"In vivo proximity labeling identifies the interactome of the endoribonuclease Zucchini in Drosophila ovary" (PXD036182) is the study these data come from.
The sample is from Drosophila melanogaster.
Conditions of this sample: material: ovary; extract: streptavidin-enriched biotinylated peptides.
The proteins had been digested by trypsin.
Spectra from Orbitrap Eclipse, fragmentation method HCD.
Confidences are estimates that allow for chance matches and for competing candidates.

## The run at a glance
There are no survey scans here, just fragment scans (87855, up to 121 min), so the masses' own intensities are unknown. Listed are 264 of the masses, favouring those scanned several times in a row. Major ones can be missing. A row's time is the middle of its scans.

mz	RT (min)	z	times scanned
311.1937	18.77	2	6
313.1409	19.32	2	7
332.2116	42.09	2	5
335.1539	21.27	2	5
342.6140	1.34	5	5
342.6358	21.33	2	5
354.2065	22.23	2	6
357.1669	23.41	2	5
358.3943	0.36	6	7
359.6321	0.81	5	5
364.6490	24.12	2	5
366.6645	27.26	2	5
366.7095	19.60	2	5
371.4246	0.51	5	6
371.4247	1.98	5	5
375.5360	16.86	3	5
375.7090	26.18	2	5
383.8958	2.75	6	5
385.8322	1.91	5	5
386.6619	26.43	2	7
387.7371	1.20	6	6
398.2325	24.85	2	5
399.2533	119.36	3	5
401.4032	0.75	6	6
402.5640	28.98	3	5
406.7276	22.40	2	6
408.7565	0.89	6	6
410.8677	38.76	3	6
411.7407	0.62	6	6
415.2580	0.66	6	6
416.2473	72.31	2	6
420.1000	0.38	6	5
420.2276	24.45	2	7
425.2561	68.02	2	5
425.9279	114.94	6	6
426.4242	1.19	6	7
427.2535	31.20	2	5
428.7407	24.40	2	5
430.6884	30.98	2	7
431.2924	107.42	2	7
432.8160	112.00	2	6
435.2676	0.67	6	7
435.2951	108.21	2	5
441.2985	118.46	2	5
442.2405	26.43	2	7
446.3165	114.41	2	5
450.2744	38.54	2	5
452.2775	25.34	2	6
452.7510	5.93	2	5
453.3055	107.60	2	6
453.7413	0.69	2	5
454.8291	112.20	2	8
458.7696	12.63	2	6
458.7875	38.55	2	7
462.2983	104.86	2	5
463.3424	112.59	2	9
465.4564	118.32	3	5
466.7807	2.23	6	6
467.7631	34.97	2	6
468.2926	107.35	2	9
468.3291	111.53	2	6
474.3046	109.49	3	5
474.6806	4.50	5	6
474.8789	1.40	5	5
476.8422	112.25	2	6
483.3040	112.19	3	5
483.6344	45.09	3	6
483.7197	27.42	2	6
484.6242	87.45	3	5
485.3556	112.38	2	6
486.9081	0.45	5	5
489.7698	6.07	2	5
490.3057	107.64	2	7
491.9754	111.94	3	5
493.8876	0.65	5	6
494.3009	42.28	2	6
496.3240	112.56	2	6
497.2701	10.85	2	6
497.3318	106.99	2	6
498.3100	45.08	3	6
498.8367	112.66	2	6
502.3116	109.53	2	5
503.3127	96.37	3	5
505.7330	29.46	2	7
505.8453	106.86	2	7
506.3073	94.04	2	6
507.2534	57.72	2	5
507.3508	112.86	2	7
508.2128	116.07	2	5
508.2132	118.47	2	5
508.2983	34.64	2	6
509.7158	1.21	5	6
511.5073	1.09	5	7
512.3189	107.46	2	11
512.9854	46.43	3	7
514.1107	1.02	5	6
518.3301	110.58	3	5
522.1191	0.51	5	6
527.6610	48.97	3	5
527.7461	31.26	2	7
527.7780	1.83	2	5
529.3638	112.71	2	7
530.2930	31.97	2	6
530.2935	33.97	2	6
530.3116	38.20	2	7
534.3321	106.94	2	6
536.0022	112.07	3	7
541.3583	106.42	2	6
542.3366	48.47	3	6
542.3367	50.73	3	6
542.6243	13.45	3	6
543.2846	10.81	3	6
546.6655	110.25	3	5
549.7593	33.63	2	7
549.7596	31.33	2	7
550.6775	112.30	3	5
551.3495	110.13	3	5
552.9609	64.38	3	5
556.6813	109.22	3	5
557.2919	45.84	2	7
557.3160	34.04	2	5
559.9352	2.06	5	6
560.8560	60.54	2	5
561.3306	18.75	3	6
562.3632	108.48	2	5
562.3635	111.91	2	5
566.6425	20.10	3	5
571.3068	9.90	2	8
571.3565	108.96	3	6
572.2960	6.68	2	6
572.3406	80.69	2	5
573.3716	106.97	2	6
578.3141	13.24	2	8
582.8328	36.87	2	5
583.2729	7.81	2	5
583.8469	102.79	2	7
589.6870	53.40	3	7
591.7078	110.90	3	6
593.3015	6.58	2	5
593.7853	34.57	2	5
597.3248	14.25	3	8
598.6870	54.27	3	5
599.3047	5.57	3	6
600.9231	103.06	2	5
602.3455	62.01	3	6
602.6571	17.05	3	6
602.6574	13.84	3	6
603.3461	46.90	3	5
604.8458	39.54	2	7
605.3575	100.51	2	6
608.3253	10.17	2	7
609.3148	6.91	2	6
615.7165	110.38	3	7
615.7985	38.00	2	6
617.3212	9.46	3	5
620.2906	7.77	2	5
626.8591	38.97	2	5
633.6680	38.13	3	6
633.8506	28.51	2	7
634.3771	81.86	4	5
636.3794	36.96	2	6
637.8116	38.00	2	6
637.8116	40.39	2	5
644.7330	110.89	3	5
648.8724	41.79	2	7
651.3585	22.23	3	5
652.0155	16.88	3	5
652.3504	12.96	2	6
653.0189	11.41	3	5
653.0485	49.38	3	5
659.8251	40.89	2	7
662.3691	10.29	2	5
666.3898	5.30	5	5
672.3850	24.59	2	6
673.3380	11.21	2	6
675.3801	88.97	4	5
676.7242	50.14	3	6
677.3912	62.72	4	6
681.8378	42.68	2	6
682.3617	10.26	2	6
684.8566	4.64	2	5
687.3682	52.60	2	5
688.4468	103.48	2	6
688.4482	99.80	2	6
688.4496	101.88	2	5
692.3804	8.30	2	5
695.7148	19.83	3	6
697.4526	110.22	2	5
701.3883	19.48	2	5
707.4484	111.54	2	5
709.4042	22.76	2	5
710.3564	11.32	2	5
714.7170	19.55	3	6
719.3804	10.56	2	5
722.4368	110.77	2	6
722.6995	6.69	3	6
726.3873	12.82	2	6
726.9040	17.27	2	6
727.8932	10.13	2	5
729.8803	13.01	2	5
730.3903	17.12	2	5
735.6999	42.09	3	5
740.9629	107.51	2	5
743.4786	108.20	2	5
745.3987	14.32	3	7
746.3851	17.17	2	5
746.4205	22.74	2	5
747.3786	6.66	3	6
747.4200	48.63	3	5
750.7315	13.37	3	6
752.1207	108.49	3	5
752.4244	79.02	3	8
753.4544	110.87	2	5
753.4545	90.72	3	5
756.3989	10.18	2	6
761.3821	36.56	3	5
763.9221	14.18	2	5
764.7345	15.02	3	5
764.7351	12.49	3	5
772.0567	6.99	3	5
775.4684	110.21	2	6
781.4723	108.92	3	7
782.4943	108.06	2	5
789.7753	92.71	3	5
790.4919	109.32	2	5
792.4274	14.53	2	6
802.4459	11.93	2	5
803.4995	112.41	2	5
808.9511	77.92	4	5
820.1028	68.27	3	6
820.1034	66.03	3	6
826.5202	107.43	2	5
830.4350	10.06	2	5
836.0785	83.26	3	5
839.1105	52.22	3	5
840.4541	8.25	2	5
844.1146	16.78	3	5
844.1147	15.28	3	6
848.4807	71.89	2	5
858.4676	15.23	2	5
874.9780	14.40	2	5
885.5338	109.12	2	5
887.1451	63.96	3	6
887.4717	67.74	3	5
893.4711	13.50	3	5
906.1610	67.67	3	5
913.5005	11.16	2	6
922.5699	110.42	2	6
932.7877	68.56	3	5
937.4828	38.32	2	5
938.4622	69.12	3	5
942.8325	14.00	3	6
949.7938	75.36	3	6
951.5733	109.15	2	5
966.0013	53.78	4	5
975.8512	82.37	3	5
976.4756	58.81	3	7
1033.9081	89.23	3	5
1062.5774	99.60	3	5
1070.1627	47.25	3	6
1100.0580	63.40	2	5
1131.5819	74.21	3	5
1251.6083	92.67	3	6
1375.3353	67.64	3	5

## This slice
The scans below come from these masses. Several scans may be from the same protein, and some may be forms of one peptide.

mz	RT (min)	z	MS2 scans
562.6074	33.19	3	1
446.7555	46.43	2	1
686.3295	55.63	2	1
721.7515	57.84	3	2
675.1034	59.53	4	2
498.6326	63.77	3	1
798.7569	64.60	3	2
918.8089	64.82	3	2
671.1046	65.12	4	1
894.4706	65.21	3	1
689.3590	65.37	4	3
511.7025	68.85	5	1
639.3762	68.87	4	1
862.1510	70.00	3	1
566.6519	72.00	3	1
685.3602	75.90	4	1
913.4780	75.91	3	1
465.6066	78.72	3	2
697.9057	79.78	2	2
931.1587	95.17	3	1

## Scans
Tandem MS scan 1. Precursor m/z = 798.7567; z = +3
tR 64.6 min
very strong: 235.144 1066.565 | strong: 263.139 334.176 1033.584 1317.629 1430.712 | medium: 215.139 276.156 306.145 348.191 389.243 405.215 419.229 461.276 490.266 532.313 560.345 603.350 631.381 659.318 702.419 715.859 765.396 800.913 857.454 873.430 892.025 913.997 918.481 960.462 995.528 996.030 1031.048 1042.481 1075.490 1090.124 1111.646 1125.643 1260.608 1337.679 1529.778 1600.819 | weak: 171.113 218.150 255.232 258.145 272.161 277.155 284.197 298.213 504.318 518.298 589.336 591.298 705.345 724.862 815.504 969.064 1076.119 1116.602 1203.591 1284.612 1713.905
What each peak is: 276.156 = y2, 389.243 = y3, 591.298 = y5, 705.345 = y6, 873.430 = y8, 960.462 = y9, 1075.490 = y10, 1203.591 = y11, 1260.608 = y12, 1317.629 = y13, 659.318 = y13^2, 1430.712 = y14, 715.859 = y14^2, 1529.778 = y15, 765.396 = y15^2, 1600.819 = y16, 800.913 = y16^2, 1713.905 = y17, 857.454 = y17^2, 913.997 = y18^2, 995.528 = y19^2, 1031.048 = y20^2, 1066.565 = y21^2, 263.139 = b2, 334.176 = b3, 405.215 = b4, 258.145 = y2-18, 235.144 = a2, 171.113 = internal VA, 277.155 = internal YL, 284.197 = internal LAV, 298.213 = internal LLA, 306.145 = internal AAY, 348.191 = internal AYL, 419.229 = internal AAYL, 461.276 = internal AYLL, 996.030 = y19^2 isotope
Likeliest peptide: YVAAYLLAVLGGKDSPANSDLEK (prob. 99%)
From: Large ribosomal subunit protein P2 (RpLP2, P05389)

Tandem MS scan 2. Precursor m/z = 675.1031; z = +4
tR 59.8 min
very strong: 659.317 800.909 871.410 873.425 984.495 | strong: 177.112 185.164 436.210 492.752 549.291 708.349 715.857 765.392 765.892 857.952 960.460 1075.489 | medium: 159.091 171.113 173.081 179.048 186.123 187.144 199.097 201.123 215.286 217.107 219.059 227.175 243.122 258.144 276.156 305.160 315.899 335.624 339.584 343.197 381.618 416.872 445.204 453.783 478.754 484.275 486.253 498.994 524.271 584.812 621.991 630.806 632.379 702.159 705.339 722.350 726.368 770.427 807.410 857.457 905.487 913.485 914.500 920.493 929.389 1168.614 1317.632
Relative to scan 1, this peptide measures about 303.14 Da heavier. Recurring here: that scan's y9, y10, y13, y13^2, y14^2, y15^2, y16^2 and y17^2. Moved by the same mass: that scan's b4 to 708.349 (b6 here).
What each peak is: 276.156 = y2, 705.339 = y6, 873.425 = y8, 960.460 = y9, 1075.489 = y10, 630.806 = y12^2, 1317.632 = y13, 659.317 = y13^2, 715.857 = y14^2, 765.392 = y15^2, 800.909 = y16^2, 857.457 = y17^2, 708.349 = b6, 871.410 = b7, 436.210 = b7^2, 984.495 = b8, 492.752 = b8^2, 549.291 = b9^2, 1168.614 = b10, 584.812 = b10^2, 258.144 = y2-18, 486.253 = y4-18, 905.487 = y18-17^2, 807.410 = b7-64, 920.493 = b8-64, 171.113 = internal VA, 186.123 = internal GK, 227.175 = internal LL, 765.892 = y15^2 isotope, 857.952 = y17^2 isotope
Likeliest peptide: M(+15.99)RYVAAYLLAVLGGKDSPANSDLEK (prob. 99%)
From: Large ribosomal subunit protein P2 (RpLP2, P05389)

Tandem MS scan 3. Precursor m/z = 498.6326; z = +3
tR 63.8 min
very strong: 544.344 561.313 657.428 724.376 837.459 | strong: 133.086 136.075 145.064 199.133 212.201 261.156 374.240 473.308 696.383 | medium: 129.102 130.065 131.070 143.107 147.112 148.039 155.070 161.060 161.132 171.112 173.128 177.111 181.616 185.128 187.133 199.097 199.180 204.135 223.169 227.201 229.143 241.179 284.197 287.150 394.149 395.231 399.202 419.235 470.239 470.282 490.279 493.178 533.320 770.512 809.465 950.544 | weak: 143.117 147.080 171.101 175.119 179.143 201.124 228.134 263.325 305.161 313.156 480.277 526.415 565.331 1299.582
What each peak is: 147.112 = y1, 204.135 = y2, 261.156 = y3, 374.240 = y4, 473.308 = y5, 544.344 = y6, 657.428 = y7, 770.512 = y8, 419.235 = b3, 490.279 = b4, 561.313 = b5, 724.376 = b6, 837.459 = b7, 950.544 = b8, 129.102 = y1-18, 533.320 = a5, 696.383 = a6, 809.465 = a7, 143.117 = internal VA-28, 171.112 = internal VA, 185.128 = internal LA, 228.134 = internal LGG, 284.197 = internal LAV, 136.075 = imm. Y
Likeliest peptide: RYVAAYLLAVLGGK (prob. 99%)
From: Large ribosomal subunit protein P2 (RpLP2, P05389)

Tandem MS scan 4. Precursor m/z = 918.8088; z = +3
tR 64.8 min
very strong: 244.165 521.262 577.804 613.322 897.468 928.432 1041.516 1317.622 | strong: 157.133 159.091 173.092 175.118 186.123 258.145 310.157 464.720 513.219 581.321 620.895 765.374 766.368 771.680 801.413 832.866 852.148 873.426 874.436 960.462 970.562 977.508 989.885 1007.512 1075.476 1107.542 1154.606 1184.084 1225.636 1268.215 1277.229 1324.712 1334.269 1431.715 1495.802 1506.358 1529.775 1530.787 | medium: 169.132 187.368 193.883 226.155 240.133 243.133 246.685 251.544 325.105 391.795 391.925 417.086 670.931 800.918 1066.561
What each peak is: 873.426 = y8, 960.462 = y9, 1317.622 = y13, 1529.775 = y15, 800.918 = y16^2, 1066.561 = y21^2, 765.374 = b6, 928.432 = b7, 464.720 = b7^2, 1041.516 = b8, 521.262 = b8^2, 1154.606 = b9, 577.804 = b9^2, 1225.636 = b10, 613.322 = b10^2, 1324.712 = b11, 258.145 = y2-18, 897.468 = precursor-64^3, 186.123 = internal GK, 243.133 = internal LE, 801.413 = y16^2 isotope, 874.436 = y8 isotope, 1530.787 = y15 isotope
Likeliest peptide: (+57.02)-M(+15.99)RYVAAYLLAVLGGKDSPANSDLEK (prob. 25%) / other (prob. 75%)
From: Large ribosomal subunit protein P2 (RpLP2, P05389), if the peptide is right

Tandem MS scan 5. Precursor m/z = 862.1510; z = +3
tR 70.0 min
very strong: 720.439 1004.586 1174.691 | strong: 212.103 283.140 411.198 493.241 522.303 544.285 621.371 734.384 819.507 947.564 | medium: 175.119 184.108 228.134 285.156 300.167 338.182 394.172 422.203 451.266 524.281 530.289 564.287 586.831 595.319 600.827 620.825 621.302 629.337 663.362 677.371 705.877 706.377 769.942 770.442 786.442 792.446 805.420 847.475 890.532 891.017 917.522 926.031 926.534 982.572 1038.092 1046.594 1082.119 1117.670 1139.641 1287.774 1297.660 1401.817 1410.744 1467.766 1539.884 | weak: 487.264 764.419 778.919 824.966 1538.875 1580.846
What each peak is: 175.119 = y1, 338.182 = y2, 451.266 = y3, 522.303 = y4, 621.371 = y5, 720.439 = y6, 819.507 = y7, 947.564 = y9, 1004.586 = y10, 1117.670 = y11, 1174.691 = y12, 1287.774 = y13, 1401.817 = y14, 1538.875 = y15, 769.942 = y15^2, 926.031 = y18^2, 982.572 = y19^2, 1046.594 = y20^2, 1082.119 = y21^2, 422.203 = b4, 493.241 = b5, 621.302 = b6, 734.384 = b7, 805.420 = b8, 1297.660 = b12, 1410.744 = b13, 705.877 = b13^2, 1467.766 = b14, 1580.846 = b15, 917.522 = y18-17^2, 1038.092 = y20-17^2, 184.108 = internal PN-28, 212.103 = internal PN, 228.134 = internal NL, 283.140 = internal PNA, 285.156 = internal NLG, 411.198 = internal PNAQ, 524.281 = internal PNAQL, 595.319 = internal PNAQLA, 706.377 = b13^2 isotope, 770.442 = y15^2 isotope, 926.534 = y18^2 isotope, 1539.884 = y15 isotope
Likeliest peptide: (-17.03)-QVPNAQLALQHNLGLGGAVVVALYR (prob. 99%)
From: propanoyl-CoA C-acyltransferase (Dmel\CG17597, Q9VJ44)

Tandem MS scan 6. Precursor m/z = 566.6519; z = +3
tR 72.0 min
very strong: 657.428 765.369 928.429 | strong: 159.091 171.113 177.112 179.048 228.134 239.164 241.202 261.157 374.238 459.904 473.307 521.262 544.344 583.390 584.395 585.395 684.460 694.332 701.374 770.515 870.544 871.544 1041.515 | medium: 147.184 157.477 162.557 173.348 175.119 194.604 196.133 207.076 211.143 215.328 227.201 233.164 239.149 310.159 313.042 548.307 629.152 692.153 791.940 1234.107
Compared with scan 3, this peptide measures about 204.06 Da heavier. Recurring here: that scan's y3, y4, y5, y6, y7 and y8. Moved by the same mass: scan 3's b4 to 694.332 (b5 here), b5 to 765.369 (b6 here), b6 to 928.429 (b7 here), b7 to 1041.515 (b8 here).
What each peak is: 261.157 = y3, 374.238 = y4, 473.307 = y5, 544.344 = y6, 657.428 = y7, 770.515 = y8, 694.332 = b5, 765.369 = b6, 928.429 = b7, 1041.515 = b8, 521.262 = b8^2, 701.374 = b6-64, 171.113 = internal VA, 228.134 = internal LGG
Likeliest peptide: (+57.02)-M(+15.99)RYVAAYLLAVLGGK (prob. 50%) / other (prob. 50%)
From: Large ribosomal subunit protein P2 (RpLP2, P05389), if the peptide is right

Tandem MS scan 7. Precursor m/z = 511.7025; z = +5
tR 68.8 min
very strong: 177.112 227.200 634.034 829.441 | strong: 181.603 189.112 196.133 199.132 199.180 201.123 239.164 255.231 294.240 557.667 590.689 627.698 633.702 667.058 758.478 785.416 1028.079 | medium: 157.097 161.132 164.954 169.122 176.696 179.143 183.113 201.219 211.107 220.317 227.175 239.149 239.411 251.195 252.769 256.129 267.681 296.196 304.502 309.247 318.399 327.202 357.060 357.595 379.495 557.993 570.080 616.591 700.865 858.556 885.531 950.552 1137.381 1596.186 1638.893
What each peak is: 758.478 = y7, 557.667 = y15^3, 885.531 = y16^2, 590.689 = y16^3, 633.702 = y17^3, 227.175 = b2, 296.196 = b3-18, 199.180 = a2, 634.034 = y17^3 isotope
Likeliest peptide: ILSSVGVEVDAERLTKVIKELAGK (prob. 90%)
From: Large ribosomal subunit protein P2 (RpLP2, P05389)

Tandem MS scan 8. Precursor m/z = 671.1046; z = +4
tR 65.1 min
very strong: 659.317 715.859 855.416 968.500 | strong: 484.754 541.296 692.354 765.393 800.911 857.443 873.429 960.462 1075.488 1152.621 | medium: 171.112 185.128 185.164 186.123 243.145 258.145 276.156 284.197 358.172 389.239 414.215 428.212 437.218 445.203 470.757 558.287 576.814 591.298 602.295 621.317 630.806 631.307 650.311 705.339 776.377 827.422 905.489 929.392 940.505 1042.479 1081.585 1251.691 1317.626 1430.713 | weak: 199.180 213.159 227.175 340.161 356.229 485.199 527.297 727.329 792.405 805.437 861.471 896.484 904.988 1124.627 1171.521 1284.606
Relative to scan 2, the neutral mass is about 15.99 Da lighter. Shared peaks include that scan's y9, y10, y12^2, y13, y13^2, y14^2, y15^2 and y16^2. Moved by the same mass, divided by the ion's charge: scan 2's b6 to 692.354, b7 to 855.416, b7^2 to 428.212, b8 to 968.500, b8^2 to 484.754.
What each peak is: 276.156 = y2, 389.239 = y3, 591.298 = y5, 705.339 = y6, 776.377 = y7, 873.429 = y8, 437.218 = y8^2, 960.462 = y9, 1075.488 = y10, 602.295 = y11^2, 630.806 = y12^2, 1317.626 = y13, 659.317 = y13^2, 1430.713 = y14, 715.859 = y14^2, 765.393 = y15^2, 800.911 = y16^2, 621.317 = b5, 692.354 = b6, 855.416 = b7, 428.212 = b7^2, 968.500 = b8, 484.754 = b8^2, 1081.585 = b9, 541.296 = b9^2, 1152.621 = b10, 576.814 = b10^2, 1251.691 = b11, 861.471 = b16^2, 904.988 = b17^2, 258.145 = y2-18, 650.311 = y13-18^2, 792.405 = y16-17^2, 905.489 = y18-17^2, 827.422 = a7, 940.505 = a8, 1124.627 = a10, 171.112 = internal VA, 185.128 = internal LA, 185.164 = internal VL-28, 186.123 = internal GK, 199.180 = internal LL-28, 213.159 = internal VL, 227.175 = internal LL, 243.145 = internal GGK, 284.197 = internal LAV, 356.229 = internal LGGK, 358.172 = internal GGKD, 485.199 = internal PANSD, 631.307 = y12^2 isotope
Likeliest peptide: MRYVAAYLLAVLGGKDSPANSDLEK (prob. 99%)
From: Large ribosomal subunit protein P2 (RpLP2, P05389)

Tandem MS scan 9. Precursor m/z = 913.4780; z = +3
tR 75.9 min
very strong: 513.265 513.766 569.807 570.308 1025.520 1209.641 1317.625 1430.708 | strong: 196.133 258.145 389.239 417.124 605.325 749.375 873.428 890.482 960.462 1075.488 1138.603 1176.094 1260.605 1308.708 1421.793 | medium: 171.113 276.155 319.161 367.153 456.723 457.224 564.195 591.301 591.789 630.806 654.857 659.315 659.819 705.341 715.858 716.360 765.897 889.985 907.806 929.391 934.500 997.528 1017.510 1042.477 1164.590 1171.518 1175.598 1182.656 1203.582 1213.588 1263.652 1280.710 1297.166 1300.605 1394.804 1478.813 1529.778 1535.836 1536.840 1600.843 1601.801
What each peak is: 276.155 = y2, 389.239 = y3, 591.301 = y5, 705.341 = y6, 873.428 = y8, 960.462 = y9, 1075.488 = y10, 1203.582 = y11, 1260.605 = y12, 630.806 = y12^2, 1317.625 = y13, 659.315 = y13^2, 1430.708 = y14, 715.858 = y14^2, 1529.778 = y15, 749.375 = b6, 456.723 = b7^2, 1025.520 = b8, 513.265 = b8^2, 1138.603 = b9, 569.807 = b9^2, 1209.641 = b10, 605.325 = b10^2, 1308.708 = b11, 654.857 = b11^2, 1421.793 = b12, 1478.813 = b13, 1535.836 = b14, 889.985 = b16^2, 1175.598 = b22^2, 258.145 = y2-18, 1300.605 = y13-17, 997.528 = a8, 1280.710 = a11, 907.806 = precursor-17^3, 171.113 = internal VA, 457.224 = b7^2 isotope, 513.766 = b8^2 isotope, 570.308 = b9^2 isotope, 659.819 = y13^2 isotope, 716.360 = y14^2 isotope, 1176.094 = b22^2 isotope, 1536.840 = b14 isotope
Likeliest peptide: M(+57.02)RYVAAYLLAVLGGKDSPANSDLEK (prob. 25%) / (+57.02)-MRYVAAYLLAVLGGKDSPANSDLEK (prob. 15%) / other (prob. 60%)
Positional isomers that this scan does not fully resolve.
From: Large ribosomal subunit protein P2 (RpLP2, P05389), if the peptide is right

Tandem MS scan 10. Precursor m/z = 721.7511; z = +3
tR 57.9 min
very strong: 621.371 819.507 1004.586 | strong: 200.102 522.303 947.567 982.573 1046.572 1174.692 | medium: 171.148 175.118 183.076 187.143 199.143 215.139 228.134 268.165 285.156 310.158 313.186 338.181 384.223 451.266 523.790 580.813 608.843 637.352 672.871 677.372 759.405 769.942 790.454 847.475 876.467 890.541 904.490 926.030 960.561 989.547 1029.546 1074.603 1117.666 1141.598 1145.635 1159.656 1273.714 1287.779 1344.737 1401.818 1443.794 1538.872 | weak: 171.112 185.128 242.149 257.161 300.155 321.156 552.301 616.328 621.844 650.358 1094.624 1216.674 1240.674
Compared with scan 5, the neutral mass is about 421.20 Da lighter. The peaks in common include that scan's y11, y12, y13, y14, y15, y15^2, y18^2 and y19^2. Shifted by that mass: scan 5's b6 to 200.102 (b2 here), b7 to 313.186 (b3 here), b8 to 384.223 (b4 here), b12 to 876.467 (b8 here), b13 to 989.547 (b9 here).
What each peak is: 175.118 = y1, 338.181 = y2, 451.266 = y3, 522.303 = y4, 621.371 = y5, 819.507 = y7, 890.541 = y8, 947.567 = y9, 1004.586 = y10, 1117.666 = y11, 1174.692 = y12, 1287.779 = y13, 1401.818 = y14, 1538.872 = y15, 769.942 = y15^2, 926.030 = y18^2, 982.573 = y19^2, 200.102 = b2, 313.186 = b3, 384.223 = b4, 876.467 = b8, 989.547 = b9, 1046.572 = b10, 523.790 = b10^2, 1159.656 = b11, 1216.674 = b12, 608.843 = b12^2, 637.352 = b13^2, 1344.737 = b14, 672.871 = b14^2, 1443.794 = b15, 321.156 = y2-17, 183.076 = b2-17, 1029.546 = b10-17, 171.112 = internal LG, 171.148 = internal VV-28, 185.128 = internal LA, 199.143 = internal VV, 228.134 = internal NL, 242.149 = internal QL, 285.156 = internal NLG
Likeliest peptide: AQLALQHNLGLGGAVVVALYR (prob. 99%)
From: propanoyl-CoA C-acyltransferase (Dmel\CG17597, Q9VJ44)

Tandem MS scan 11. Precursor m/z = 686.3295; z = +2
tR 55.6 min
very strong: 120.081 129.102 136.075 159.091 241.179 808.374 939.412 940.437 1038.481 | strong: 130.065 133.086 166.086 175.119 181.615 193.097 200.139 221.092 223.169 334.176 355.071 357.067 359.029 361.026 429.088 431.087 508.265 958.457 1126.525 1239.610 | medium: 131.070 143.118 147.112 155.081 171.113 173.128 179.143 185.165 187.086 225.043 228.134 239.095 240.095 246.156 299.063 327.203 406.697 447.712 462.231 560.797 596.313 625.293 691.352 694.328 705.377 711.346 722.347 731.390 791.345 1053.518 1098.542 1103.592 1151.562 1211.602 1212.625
What each peak is: 175.119 = y1, 508.265 = y3, 694.328 = y5, 808.374 = y6, 939.412 = y7, 1038.481 = y8, 1151.562 = y9, 221.092 = b2, 334.176 = b3, 791.345 = y6-17, 193.097 = a2, 120.081 = imm. F, 136.075 = imm. Y, 159.091 = imm. W
Likeliest peptide: GYLVMNADWFR (prob. 99%)
From: Bleomycin hydrolase (Dmel\CG1440, X2JEJ0)

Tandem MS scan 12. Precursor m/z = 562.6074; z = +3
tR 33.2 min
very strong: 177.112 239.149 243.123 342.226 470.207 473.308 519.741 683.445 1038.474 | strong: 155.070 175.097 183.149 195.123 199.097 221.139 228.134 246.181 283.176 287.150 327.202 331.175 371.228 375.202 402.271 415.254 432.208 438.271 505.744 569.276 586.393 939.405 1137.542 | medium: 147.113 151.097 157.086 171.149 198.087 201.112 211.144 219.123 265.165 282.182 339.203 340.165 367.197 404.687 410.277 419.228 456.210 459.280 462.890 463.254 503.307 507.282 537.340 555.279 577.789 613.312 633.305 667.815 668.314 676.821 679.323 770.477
What each peak is: -
Likeliest peptide: none found

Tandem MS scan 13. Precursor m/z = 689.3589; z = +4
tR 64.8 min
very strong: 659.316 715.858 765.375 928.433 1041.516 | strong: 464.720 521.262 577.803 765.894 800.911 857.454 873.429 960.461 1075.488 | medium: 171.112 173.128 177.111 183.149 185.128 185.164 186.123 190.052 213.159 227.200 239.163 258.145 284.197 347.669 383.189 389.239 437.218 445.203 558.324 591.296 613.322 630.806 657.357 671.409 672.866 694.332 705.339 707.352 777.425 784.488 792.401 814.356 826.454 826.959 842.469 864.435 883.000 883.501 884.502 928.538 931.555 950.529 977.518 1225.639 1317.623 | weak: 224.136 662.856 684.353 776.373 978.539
What each peak is: 389.239 = y3, 591.296 = y5, 705.339 = y6, 776.373 = y7, 873.429 = y8, 437.218 = y8^2, 960.461 = y9, 1075.488 = y10, 630.806 = y12^2, 1317.623 = y13, 659.316 = y13^2, 715.858 = y14^2, 800.911 = y16^2, 857.454 = y17^2, 694.332 = b5, 347.669 = b5^2, 765.375 = b6, 383.189 = b6^2, 928.433 = b7, 464.720 = b7^2, 1041.516 = b8, 521.262 = b8^2, 577.803 = b9^2, 1225.639 = b10, 613.322 = b10^2, 662.856 = b11^2, 258.145 = y2-18, 792.401 = y16-17^2, 864.435 = b7-64, 977.518 = b8-64, 171.112 = internal VA, 185.128 = internal LA, 185.164 = internal VL-28, 186.123 = internal GK, 213.159 = internal VL, 284.197 = internal LAV
Likeliest peptide: (+57.02)-M(+15.99)RYVAAYLLAVLGGKDSPANSDLEK (prob. 45%) / other (prob. 55%)
From: Large ribosomal subunit protein P2 (RpLP2, P05389), if the peptide is right

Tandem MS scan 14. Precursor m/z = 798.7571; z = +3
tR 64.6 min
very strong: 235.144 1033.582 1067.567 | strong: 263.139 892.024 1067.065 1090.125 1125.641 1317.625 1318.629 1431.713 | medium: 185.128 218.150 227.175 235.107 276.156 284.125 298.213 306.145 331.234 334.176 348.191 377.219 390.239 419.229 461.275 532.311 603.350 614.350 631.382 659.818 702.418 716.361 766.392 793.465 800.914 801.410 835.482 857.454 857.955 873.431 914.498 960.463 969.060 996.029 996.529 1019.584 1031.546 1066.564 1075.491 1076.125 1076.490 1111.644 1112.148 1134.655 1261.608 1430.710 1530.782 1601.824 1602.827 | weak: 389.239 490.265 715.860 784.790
The same precursor as scan 1 and at about the same time. Recurring here: scan 1's y9, y10, y13, y14, y14^2, y16^2, y17^2 and y21^2.
What each peak is: 276.156 = y2, 389.239 = y3, 873.431 = y8, 960.463 = y9, 1075.491 = y10, 1317.625 = y13, 1430.710 = y14, 715.860 = y14^2, 800.914 = y16^2, 857.454 = y17^2, 1066.564 = y21^2, 263.139 = b2, 334.176 = b3, 1134.655 = b11, 235.144 = a2, 298.213 = internal LLA, 306.145 = internal AAY, 348.191 = internal AYL, 390.239 = internal YLL, 419.229 = internal AAYL, 461.275 = internal AYLL, 716.361 = y14^2 isotope, 1318.629 = y13 isotope, 1431.713 = y14 isotope
Likeliest peptide: YVAAYLLAVLGGKDSPANSDLEK (prob. 99%)
From: Large ribosomal subunit protein P2 (RpLP2, P05389)

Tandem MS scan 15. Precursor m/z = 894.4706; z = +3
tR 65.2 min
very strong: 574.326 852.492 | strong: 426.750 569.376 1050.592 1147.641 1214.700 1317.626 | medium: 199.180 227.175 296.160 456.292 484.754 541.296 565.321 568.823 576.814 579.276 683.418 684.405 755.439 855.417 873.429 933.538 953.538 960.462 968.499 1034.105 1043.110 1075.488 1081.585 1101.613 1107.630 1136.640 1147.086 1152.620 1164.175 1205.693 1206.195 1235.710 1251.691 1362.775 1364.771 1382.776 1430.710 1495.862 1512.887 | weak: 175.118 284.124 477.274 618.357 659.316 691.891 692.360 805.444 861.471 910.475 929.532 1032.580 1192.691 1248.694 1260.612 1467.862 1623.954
The same neutral mass as scan 8, in a different charge state and at about the same time. Shared peaks include that scan's b11, b16^2, y8, y9, y10, y13, y13^2 and y14.
What each peak is: 873.429 = y8, 960.462 = y9, 1075.488 = y10, 1260.612 = y12, 1317.626 = y13, 659.316 = y13^2, 1430.710 = y14, 692.360 = b6, 855.417 = b7, 968.499 = b8, 484.754 = b8^2, 1081.585 = b9, 541.296 = b9^2, 1152.620 = b10, 576.814 = b10^2, 1251.691 = b11, 1364.771 = b12, 861.471 = b16^2, 1147.086 = b22^2
Likeliest peptide: MRYVAAYLLAVLGGKDSPANSDLEK (prob. 99%)
From: Large ribosomal subunit protein P2 (RpLP2, P05389)
Another precursor seems to contribute: LLTQARPQLDVFLKYAKVELTPPTPADIPAIR, 4+, precursor 894.52. Ions: 175.118 = y1, 227.175 = b2, 456.292 = y4, 569.376 = y5, 683.418 = b6, 684.405 = y6, 755.439 = y7, 852.492 = y8, 953.538 = y9, 1050.592 = y10, 1136.640 = b10, 1147.641 = y11, 1235.710 = b11, 1248.694 = y12, 1382.776 = b12, 1495.862 = b13, 1623.954 = b14

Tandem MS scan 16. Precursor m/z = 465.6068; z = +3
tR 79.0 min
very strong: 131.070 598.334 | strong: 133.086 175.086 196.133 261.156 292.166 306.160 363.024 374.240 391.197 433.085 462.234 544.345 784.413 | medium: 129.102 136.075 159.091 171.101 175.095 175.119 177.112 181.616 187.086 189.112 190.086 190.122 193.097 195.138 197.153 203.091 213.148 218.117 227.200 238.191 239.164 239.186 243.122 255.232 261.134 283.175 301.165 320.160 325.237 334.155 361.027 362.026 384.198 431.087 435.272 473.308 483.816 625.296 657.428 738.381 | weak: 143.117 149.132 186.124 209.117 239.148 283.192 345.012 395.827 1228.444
Relative to scan 3, the neutral mass is about 99.08 Da lighter. Shared peaks include scan 3's y3, y4, y5, y6 and y7. Moved by the same mass: scan 3's b3 to 320.160 (b2 here), b4 to 391.197 (b3 here), b5 to 462.234 (b4 here), b6 to 625.296 (b5 here), b7 to 738.381 (b6 here).
What each peak is: 261.156 = y3, 374.240 = y4, 473.308 = y5, 544.345 = y6, 657.428 = y7, 320.160 = b2, 391.197 = b3, 462.234 = b4, 625.296 = b5, 738.381 = b6, 129.102 = y1-18, 186.124 = y2-18, 193.097 = a1, 292.166 = a2, 136.075 = imm. Y
Likeliest peptide: (+57.02)-YVAAYLLAVLGGK (prob. 75%) / other (prob. 25%)
From: Large ribosomal subunit protein P2 (RpLP2, P05389), if the peptide is right

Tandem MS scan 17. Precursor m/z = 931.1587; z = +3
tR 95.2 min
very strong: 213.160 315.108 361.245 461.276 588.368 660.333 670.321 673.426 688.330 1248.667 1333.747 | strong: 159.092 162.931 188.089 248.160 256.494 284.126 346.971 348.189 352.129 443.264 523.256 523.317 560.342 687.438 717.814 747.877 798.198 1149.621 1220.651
What each peak is: 248.160 = y2, 361.245 = y3, 588.368 = y5, 687.438 = y6, 1248.667 = y10, 213.160 = b2, 560.342 = b5, 673.426 = b6, 348.189 = internal SFL, 461.276 = internal SFLL, 159.092 = imm. W
Likeliest peptide: LVSFLLLDPTSDGGQWDM(+15.99)LVNLITK (prob. 90%)
From: Bleomycin hydrolase (Dmel\CG1440, X2JEJ0)

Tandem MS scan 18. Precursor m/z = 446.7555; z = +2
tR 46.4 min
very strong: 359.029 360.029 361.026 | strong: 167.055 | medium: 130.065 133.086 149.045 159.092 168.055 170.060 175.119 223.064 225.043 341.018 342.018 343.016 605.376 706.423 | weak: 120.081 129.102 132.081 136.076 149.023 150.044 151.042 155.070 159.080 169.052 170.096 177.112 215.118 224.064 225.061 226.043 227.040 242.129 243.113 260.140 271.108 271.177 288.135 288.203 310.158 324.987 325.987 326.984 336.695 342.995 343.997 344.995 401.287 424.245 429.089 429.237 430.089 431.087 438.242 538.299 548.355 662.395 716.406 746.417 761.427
What each peak is: 175.119 = y1, 288.203 = y2, 401.287 = y3, 548.355 = y4, 605.376 = y5, 706.423 = y6, 288.135 = b2, 271.177 = y2-17, 260.140 = a2, 438.242 = precursor-17^2, 120.081 = imm. F, 159.092 = imm. W
Likeliest peptide: WTGFLLR (prob. 90%)
From: Phosphatidylserine decarboxylase proenzyme, mitochondrial (CG5991-RB, C6TPB6)

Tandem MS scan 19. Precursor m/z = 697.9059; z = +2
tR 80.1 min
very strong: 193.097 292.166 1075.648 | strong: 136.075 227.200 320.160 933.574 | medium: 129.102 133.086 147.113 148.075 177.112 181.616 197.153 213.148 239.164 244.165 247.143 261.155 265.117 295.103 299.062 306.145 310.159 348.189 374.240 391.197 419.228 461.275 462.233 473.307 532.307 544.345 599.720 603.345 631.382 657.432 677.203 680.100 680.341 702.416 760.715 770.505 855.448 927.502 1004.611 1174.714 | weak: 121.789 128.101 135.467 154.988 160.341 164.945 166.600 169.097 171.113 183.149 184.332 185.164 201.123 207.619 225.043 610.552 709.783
Compared with scan 3, the neutral mass is about 99.08 Da lighter. Recurring here: scan 3's y1, y3, y4, y5, y6, y7 and y8. Moved by the same mass: that scan's b3 to 320.160 (b2 here), b4 to 391.197 (b3 here), b5 to 462.233 (b4 here).
What each peak is: 147.113 = y1, 261.155 = y3, 374.240 = y4, 473.307 = y5, 544.345 = y6, 657.432 = y7, 770.505 = y8, 933.574 = y9, 1004.611 = y10, 1075.648 = y11, 1174.714 = y12, 320.160 = b2, 391.197 = b3, 462.233 = b4, 129.102 = y1-18, 193.097 = a1, 292.166 = a2, 171.113 = internal VA, 306.145 = internal AAY, 348.189 = internal AYL, 419.228 = internal AAYL, 461.275 = internal AYLL, 136.075 = imm. Y
Likeliest peptide: (+57.02)-YVAAYLLAVLGGK (prob. 85%) / other (prob. 15%)
From: Large ribosomal subunit protein P2 (RpLP2, P05389)

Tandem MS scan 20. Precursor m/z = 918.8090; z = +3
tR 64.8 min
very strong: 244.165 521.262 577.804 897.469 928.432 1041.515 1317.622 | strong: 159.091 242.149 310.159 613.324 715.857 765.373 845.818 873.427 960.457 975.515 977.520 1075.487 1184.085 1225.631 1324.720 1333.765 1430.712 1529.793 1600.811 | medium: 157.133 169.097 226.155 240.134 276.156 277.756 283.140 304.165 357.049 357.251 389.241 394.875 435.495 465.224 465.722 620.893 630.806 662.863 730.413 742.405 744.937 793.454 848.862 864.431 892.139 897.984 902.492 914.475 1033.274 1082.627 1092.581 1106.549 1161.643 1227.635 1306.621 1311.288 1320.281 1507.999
What each peak is: 276.156 = y2, 389.241 = y3, 873.427 = y8, 960.457 = y9, 1075.487 = y10, 630.806 = y12^2, 1317.622 = y13, 1430.712 = y14, 715.857 = y14^2, 1529.793 = y15, 1600.811 = y16, 765.373 = b6, 928.432 = b7, 1041.515 = b8, 521.262 = b8^2, 577.804 = b9^2, 1225.631 = b10, 613.324 = b10^2, 1324.720 = b11, 662.863 = b11^2, 897.984 = b16^2, 864.431 = b7-64, 977.520 = b8-64, 1161.643 = b10-64, 169.097 = internal PA, 242.149 = internal VAA, 283.140 = internal PAN
Likeliest peptide: (+57.02)-M(+15.99)RYVAAYLLAVLGGKDSPANSDLEK (prob. 40%) / other (prob. 60%)
From: Large ribosomal subunit protein P2 (RpLP2, P05389), if the peptide is right

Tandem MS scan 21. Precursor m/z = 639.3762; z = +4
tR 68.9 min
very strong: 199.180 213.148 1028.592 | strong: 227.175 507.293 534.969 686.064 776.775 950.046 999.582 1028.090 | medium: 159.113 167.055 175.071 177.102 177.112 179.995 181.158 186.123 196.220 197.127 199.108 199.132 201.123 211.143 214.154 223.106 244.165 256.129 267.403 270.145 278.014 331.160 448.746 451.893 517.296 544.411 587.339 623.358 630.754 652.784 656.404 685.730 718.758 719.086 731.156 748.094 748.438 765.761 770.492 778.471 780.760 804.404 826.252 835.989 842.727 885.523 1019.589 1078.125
What each peak is: 517.296 = y5, 778.471 = y14^2, 835.989 = y15^2, 885.523 = y16^2, 950.046 = y17^2, 999.582 = y18^2, 1028.090 = y19^2, 685.730 = y19^3, 718.758 = y20^3, 776.775 = y22^3, 227.175 = b2, 656.404 = b7, 1019.589 = b19^2, 186.123 = y2-18, 199.180 = a2, 331.160 = internal SSVG, 686.064 = y19^3 isotope, 719.086 = y20^3 isotope, 1028.592 = y19^2 isotope
Likeliest peptide: ILSSVGVEVDAERLTKVIKELAGK (prob. 90%)
From: Large ribosomal subunit protein P2 (RpLP2, P05389)

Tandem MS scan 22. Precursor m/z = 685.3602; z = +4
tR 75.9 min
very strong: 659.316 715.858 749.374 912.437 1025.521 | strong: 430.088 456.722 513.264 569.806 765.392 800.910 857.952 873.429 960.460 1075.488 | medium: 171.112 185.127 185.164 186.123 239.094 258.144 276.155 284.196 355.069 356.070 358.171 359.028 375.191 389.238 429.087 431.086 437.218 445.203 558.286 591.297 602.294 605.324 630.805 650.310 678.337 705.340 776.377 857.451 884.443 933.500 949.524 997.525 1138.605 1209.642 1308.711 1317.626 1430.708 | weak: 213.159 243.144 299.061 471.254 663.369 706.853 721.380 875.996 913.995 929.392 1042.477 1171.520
What each peak is: 276.155 = y2, 389.238 = y3, 591.297 = y5, 705.340 = y6, 776.377 = y7, 873.429 = y8, 437.218 = y8^2, 960.460 = y9, 1075.488 = y10, 602.294 = y11^2, 630.805 = y12^2, 1317.626 = y13, 659.316 = y13^2, 1430.708 = y14, 715.858 = y14^2, 765.392 = y15^2, 800.910 = y16^2, 857.451 = y17^2, 913.995 = y18^2, 678.337 = b5, 749.374 = b6, 375.191 = b6^2, 912.437 = b7, 456.722 = b7^2, 1025.521 = b8, 513.264 = b8^2, 1138.605 = b9, 569.806 = b9^2, 1209.642 = b10, 605.324 = b10^2, 1308.711 = b11, 933.500 = b17^2, 258.144 = y2-18, 650.310 = y13-18^2, 706.853 = y14-18^2, 721.380 = a6, 884.443 = a7, 997.525 = a8, 171.112 = internal VA, 185.127 = internal LA, 185.164 = internal VL-28, 186.123 = internal GK, 213.159 = internal VL, 243.144 = internal GGK, 284.196 = internal LAV, 358.171 = internal GGKD, 857.952 = y17^2 isotope
Likeliest peptide: M(+57.02)RYVAAYLLAVLGGKDSPANSDLEK (prob. 40%) / (+57.02)-MRYVAAYLLAVLGGKDSPANSDLEK (prob. 5%) / other (prob. 55%)
Positional isomers that this scan does not fully resolve.
From: Large ribosomal subunit protein P2 (RpLP2, P05389), if the peptide is right

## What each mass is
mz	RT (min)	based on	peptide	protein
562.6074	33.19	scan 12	unknown	-
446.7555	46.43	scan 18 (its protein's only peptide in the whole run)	WTGFLLR	Phosphatidylserine decarboxylase proenzyme, mitochondrial (C6TPB6) (rests on one peptide)
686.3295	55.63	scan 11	GYLVMNADWFR	Bleomycin hydrolase (X2JEJ0)
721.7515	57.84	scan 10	AQLALQHNLGLGGAVVVALYR	propanoyl-CoA C-acyltransferase (Q9VJ44)
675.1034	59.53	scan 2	M(+15.99)RYVAAYLLAVLGGKDSPANSDLEK	RpLP2
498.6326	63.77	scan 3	RYVAAYLLAVLGGK	RpLP2
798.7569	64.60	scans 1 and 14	YVAAYLLAVLGGKDSPANSDLEK	RpLP2
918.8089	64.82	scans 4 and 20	(+57.02)-M(+15.99)RYVAAYLLAVLGGKDSPANSDLEK (only a guess)	RpLP2, if the peptide is right
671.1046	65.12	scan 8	MRYVAAYLLAVLGGKDSPANSDLEK	RpLP2
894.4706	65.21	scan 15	MRYVAAYLLAVLGGKDSPANSDLEK	RpLP2
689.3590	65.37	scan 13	(+57.02)-M(+15.99)RYVAAYLLAVLGGKDSPANSDLEK (only a guess)	RpLP2, if the peptide is right
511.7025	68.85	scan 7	ILSSVGVEVDAERLTKVIKELAGK	RpLP2
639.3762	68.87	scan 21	ILSSVGVEVDAERLTKVIKELAGK	RpLP2
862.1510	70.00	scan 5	(-17.03)-QVPNAQLALQHNLGLGGAVVVALYR	propanoyl-CoA C-acyltransferase (Q9VJ44)
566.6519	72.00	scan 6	(+57.02)-M(+15.99)RYVAAYLLAVLGGK (uncertain)	RpLP2, if the peptide is right
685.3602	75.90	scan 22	M(+57.02)RYVAAYLLAVLGGKDSPANSDLEK (only a guess)	RpLP2, if the peptide is right
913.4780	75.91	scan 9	M(+57.02)RYVAAYLLAVLGGKDSPANSDLEK (only a guess)	RpLP2, if the peptide is right
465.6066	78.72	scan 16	(+57.02)-YVAAYLLAVLGGK (uncertain)	RpLP2, if the peptide is right
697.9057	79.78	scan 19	(+57.02)-YVAAYLLAVLGGK	RpLP2
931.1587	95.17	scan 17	LVSFLLLDPTSDGGQWDM(+15.99)LVNLITK	Bleomycin hydrolase (X2JEJ0)

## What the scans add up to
- Scans 1, 2, 3, 7, 8, 14, 15, 19 and 21: 5 peptides of Large ribosomal subunit protein P2 (RpLP2, P05389). These scans cover residues 1-49 of its 113 residues. Scans 4, 6, 9, 13, 16, 20 and 22 may belong here too.
- Scans 5 and 10: 2 peptides of propanoyl-CoA C-acyltransferase (Dmel\CG17597, Q9VJ44). These scans cover residues 372-396 of its 407 residues.
- Scans 11 and 17: 2 peptides of Bleomycin hydrolase (Dmel\CG1440, X2JEJ0). These scans cover residues 229-253 and 502-512 of its 551 residues.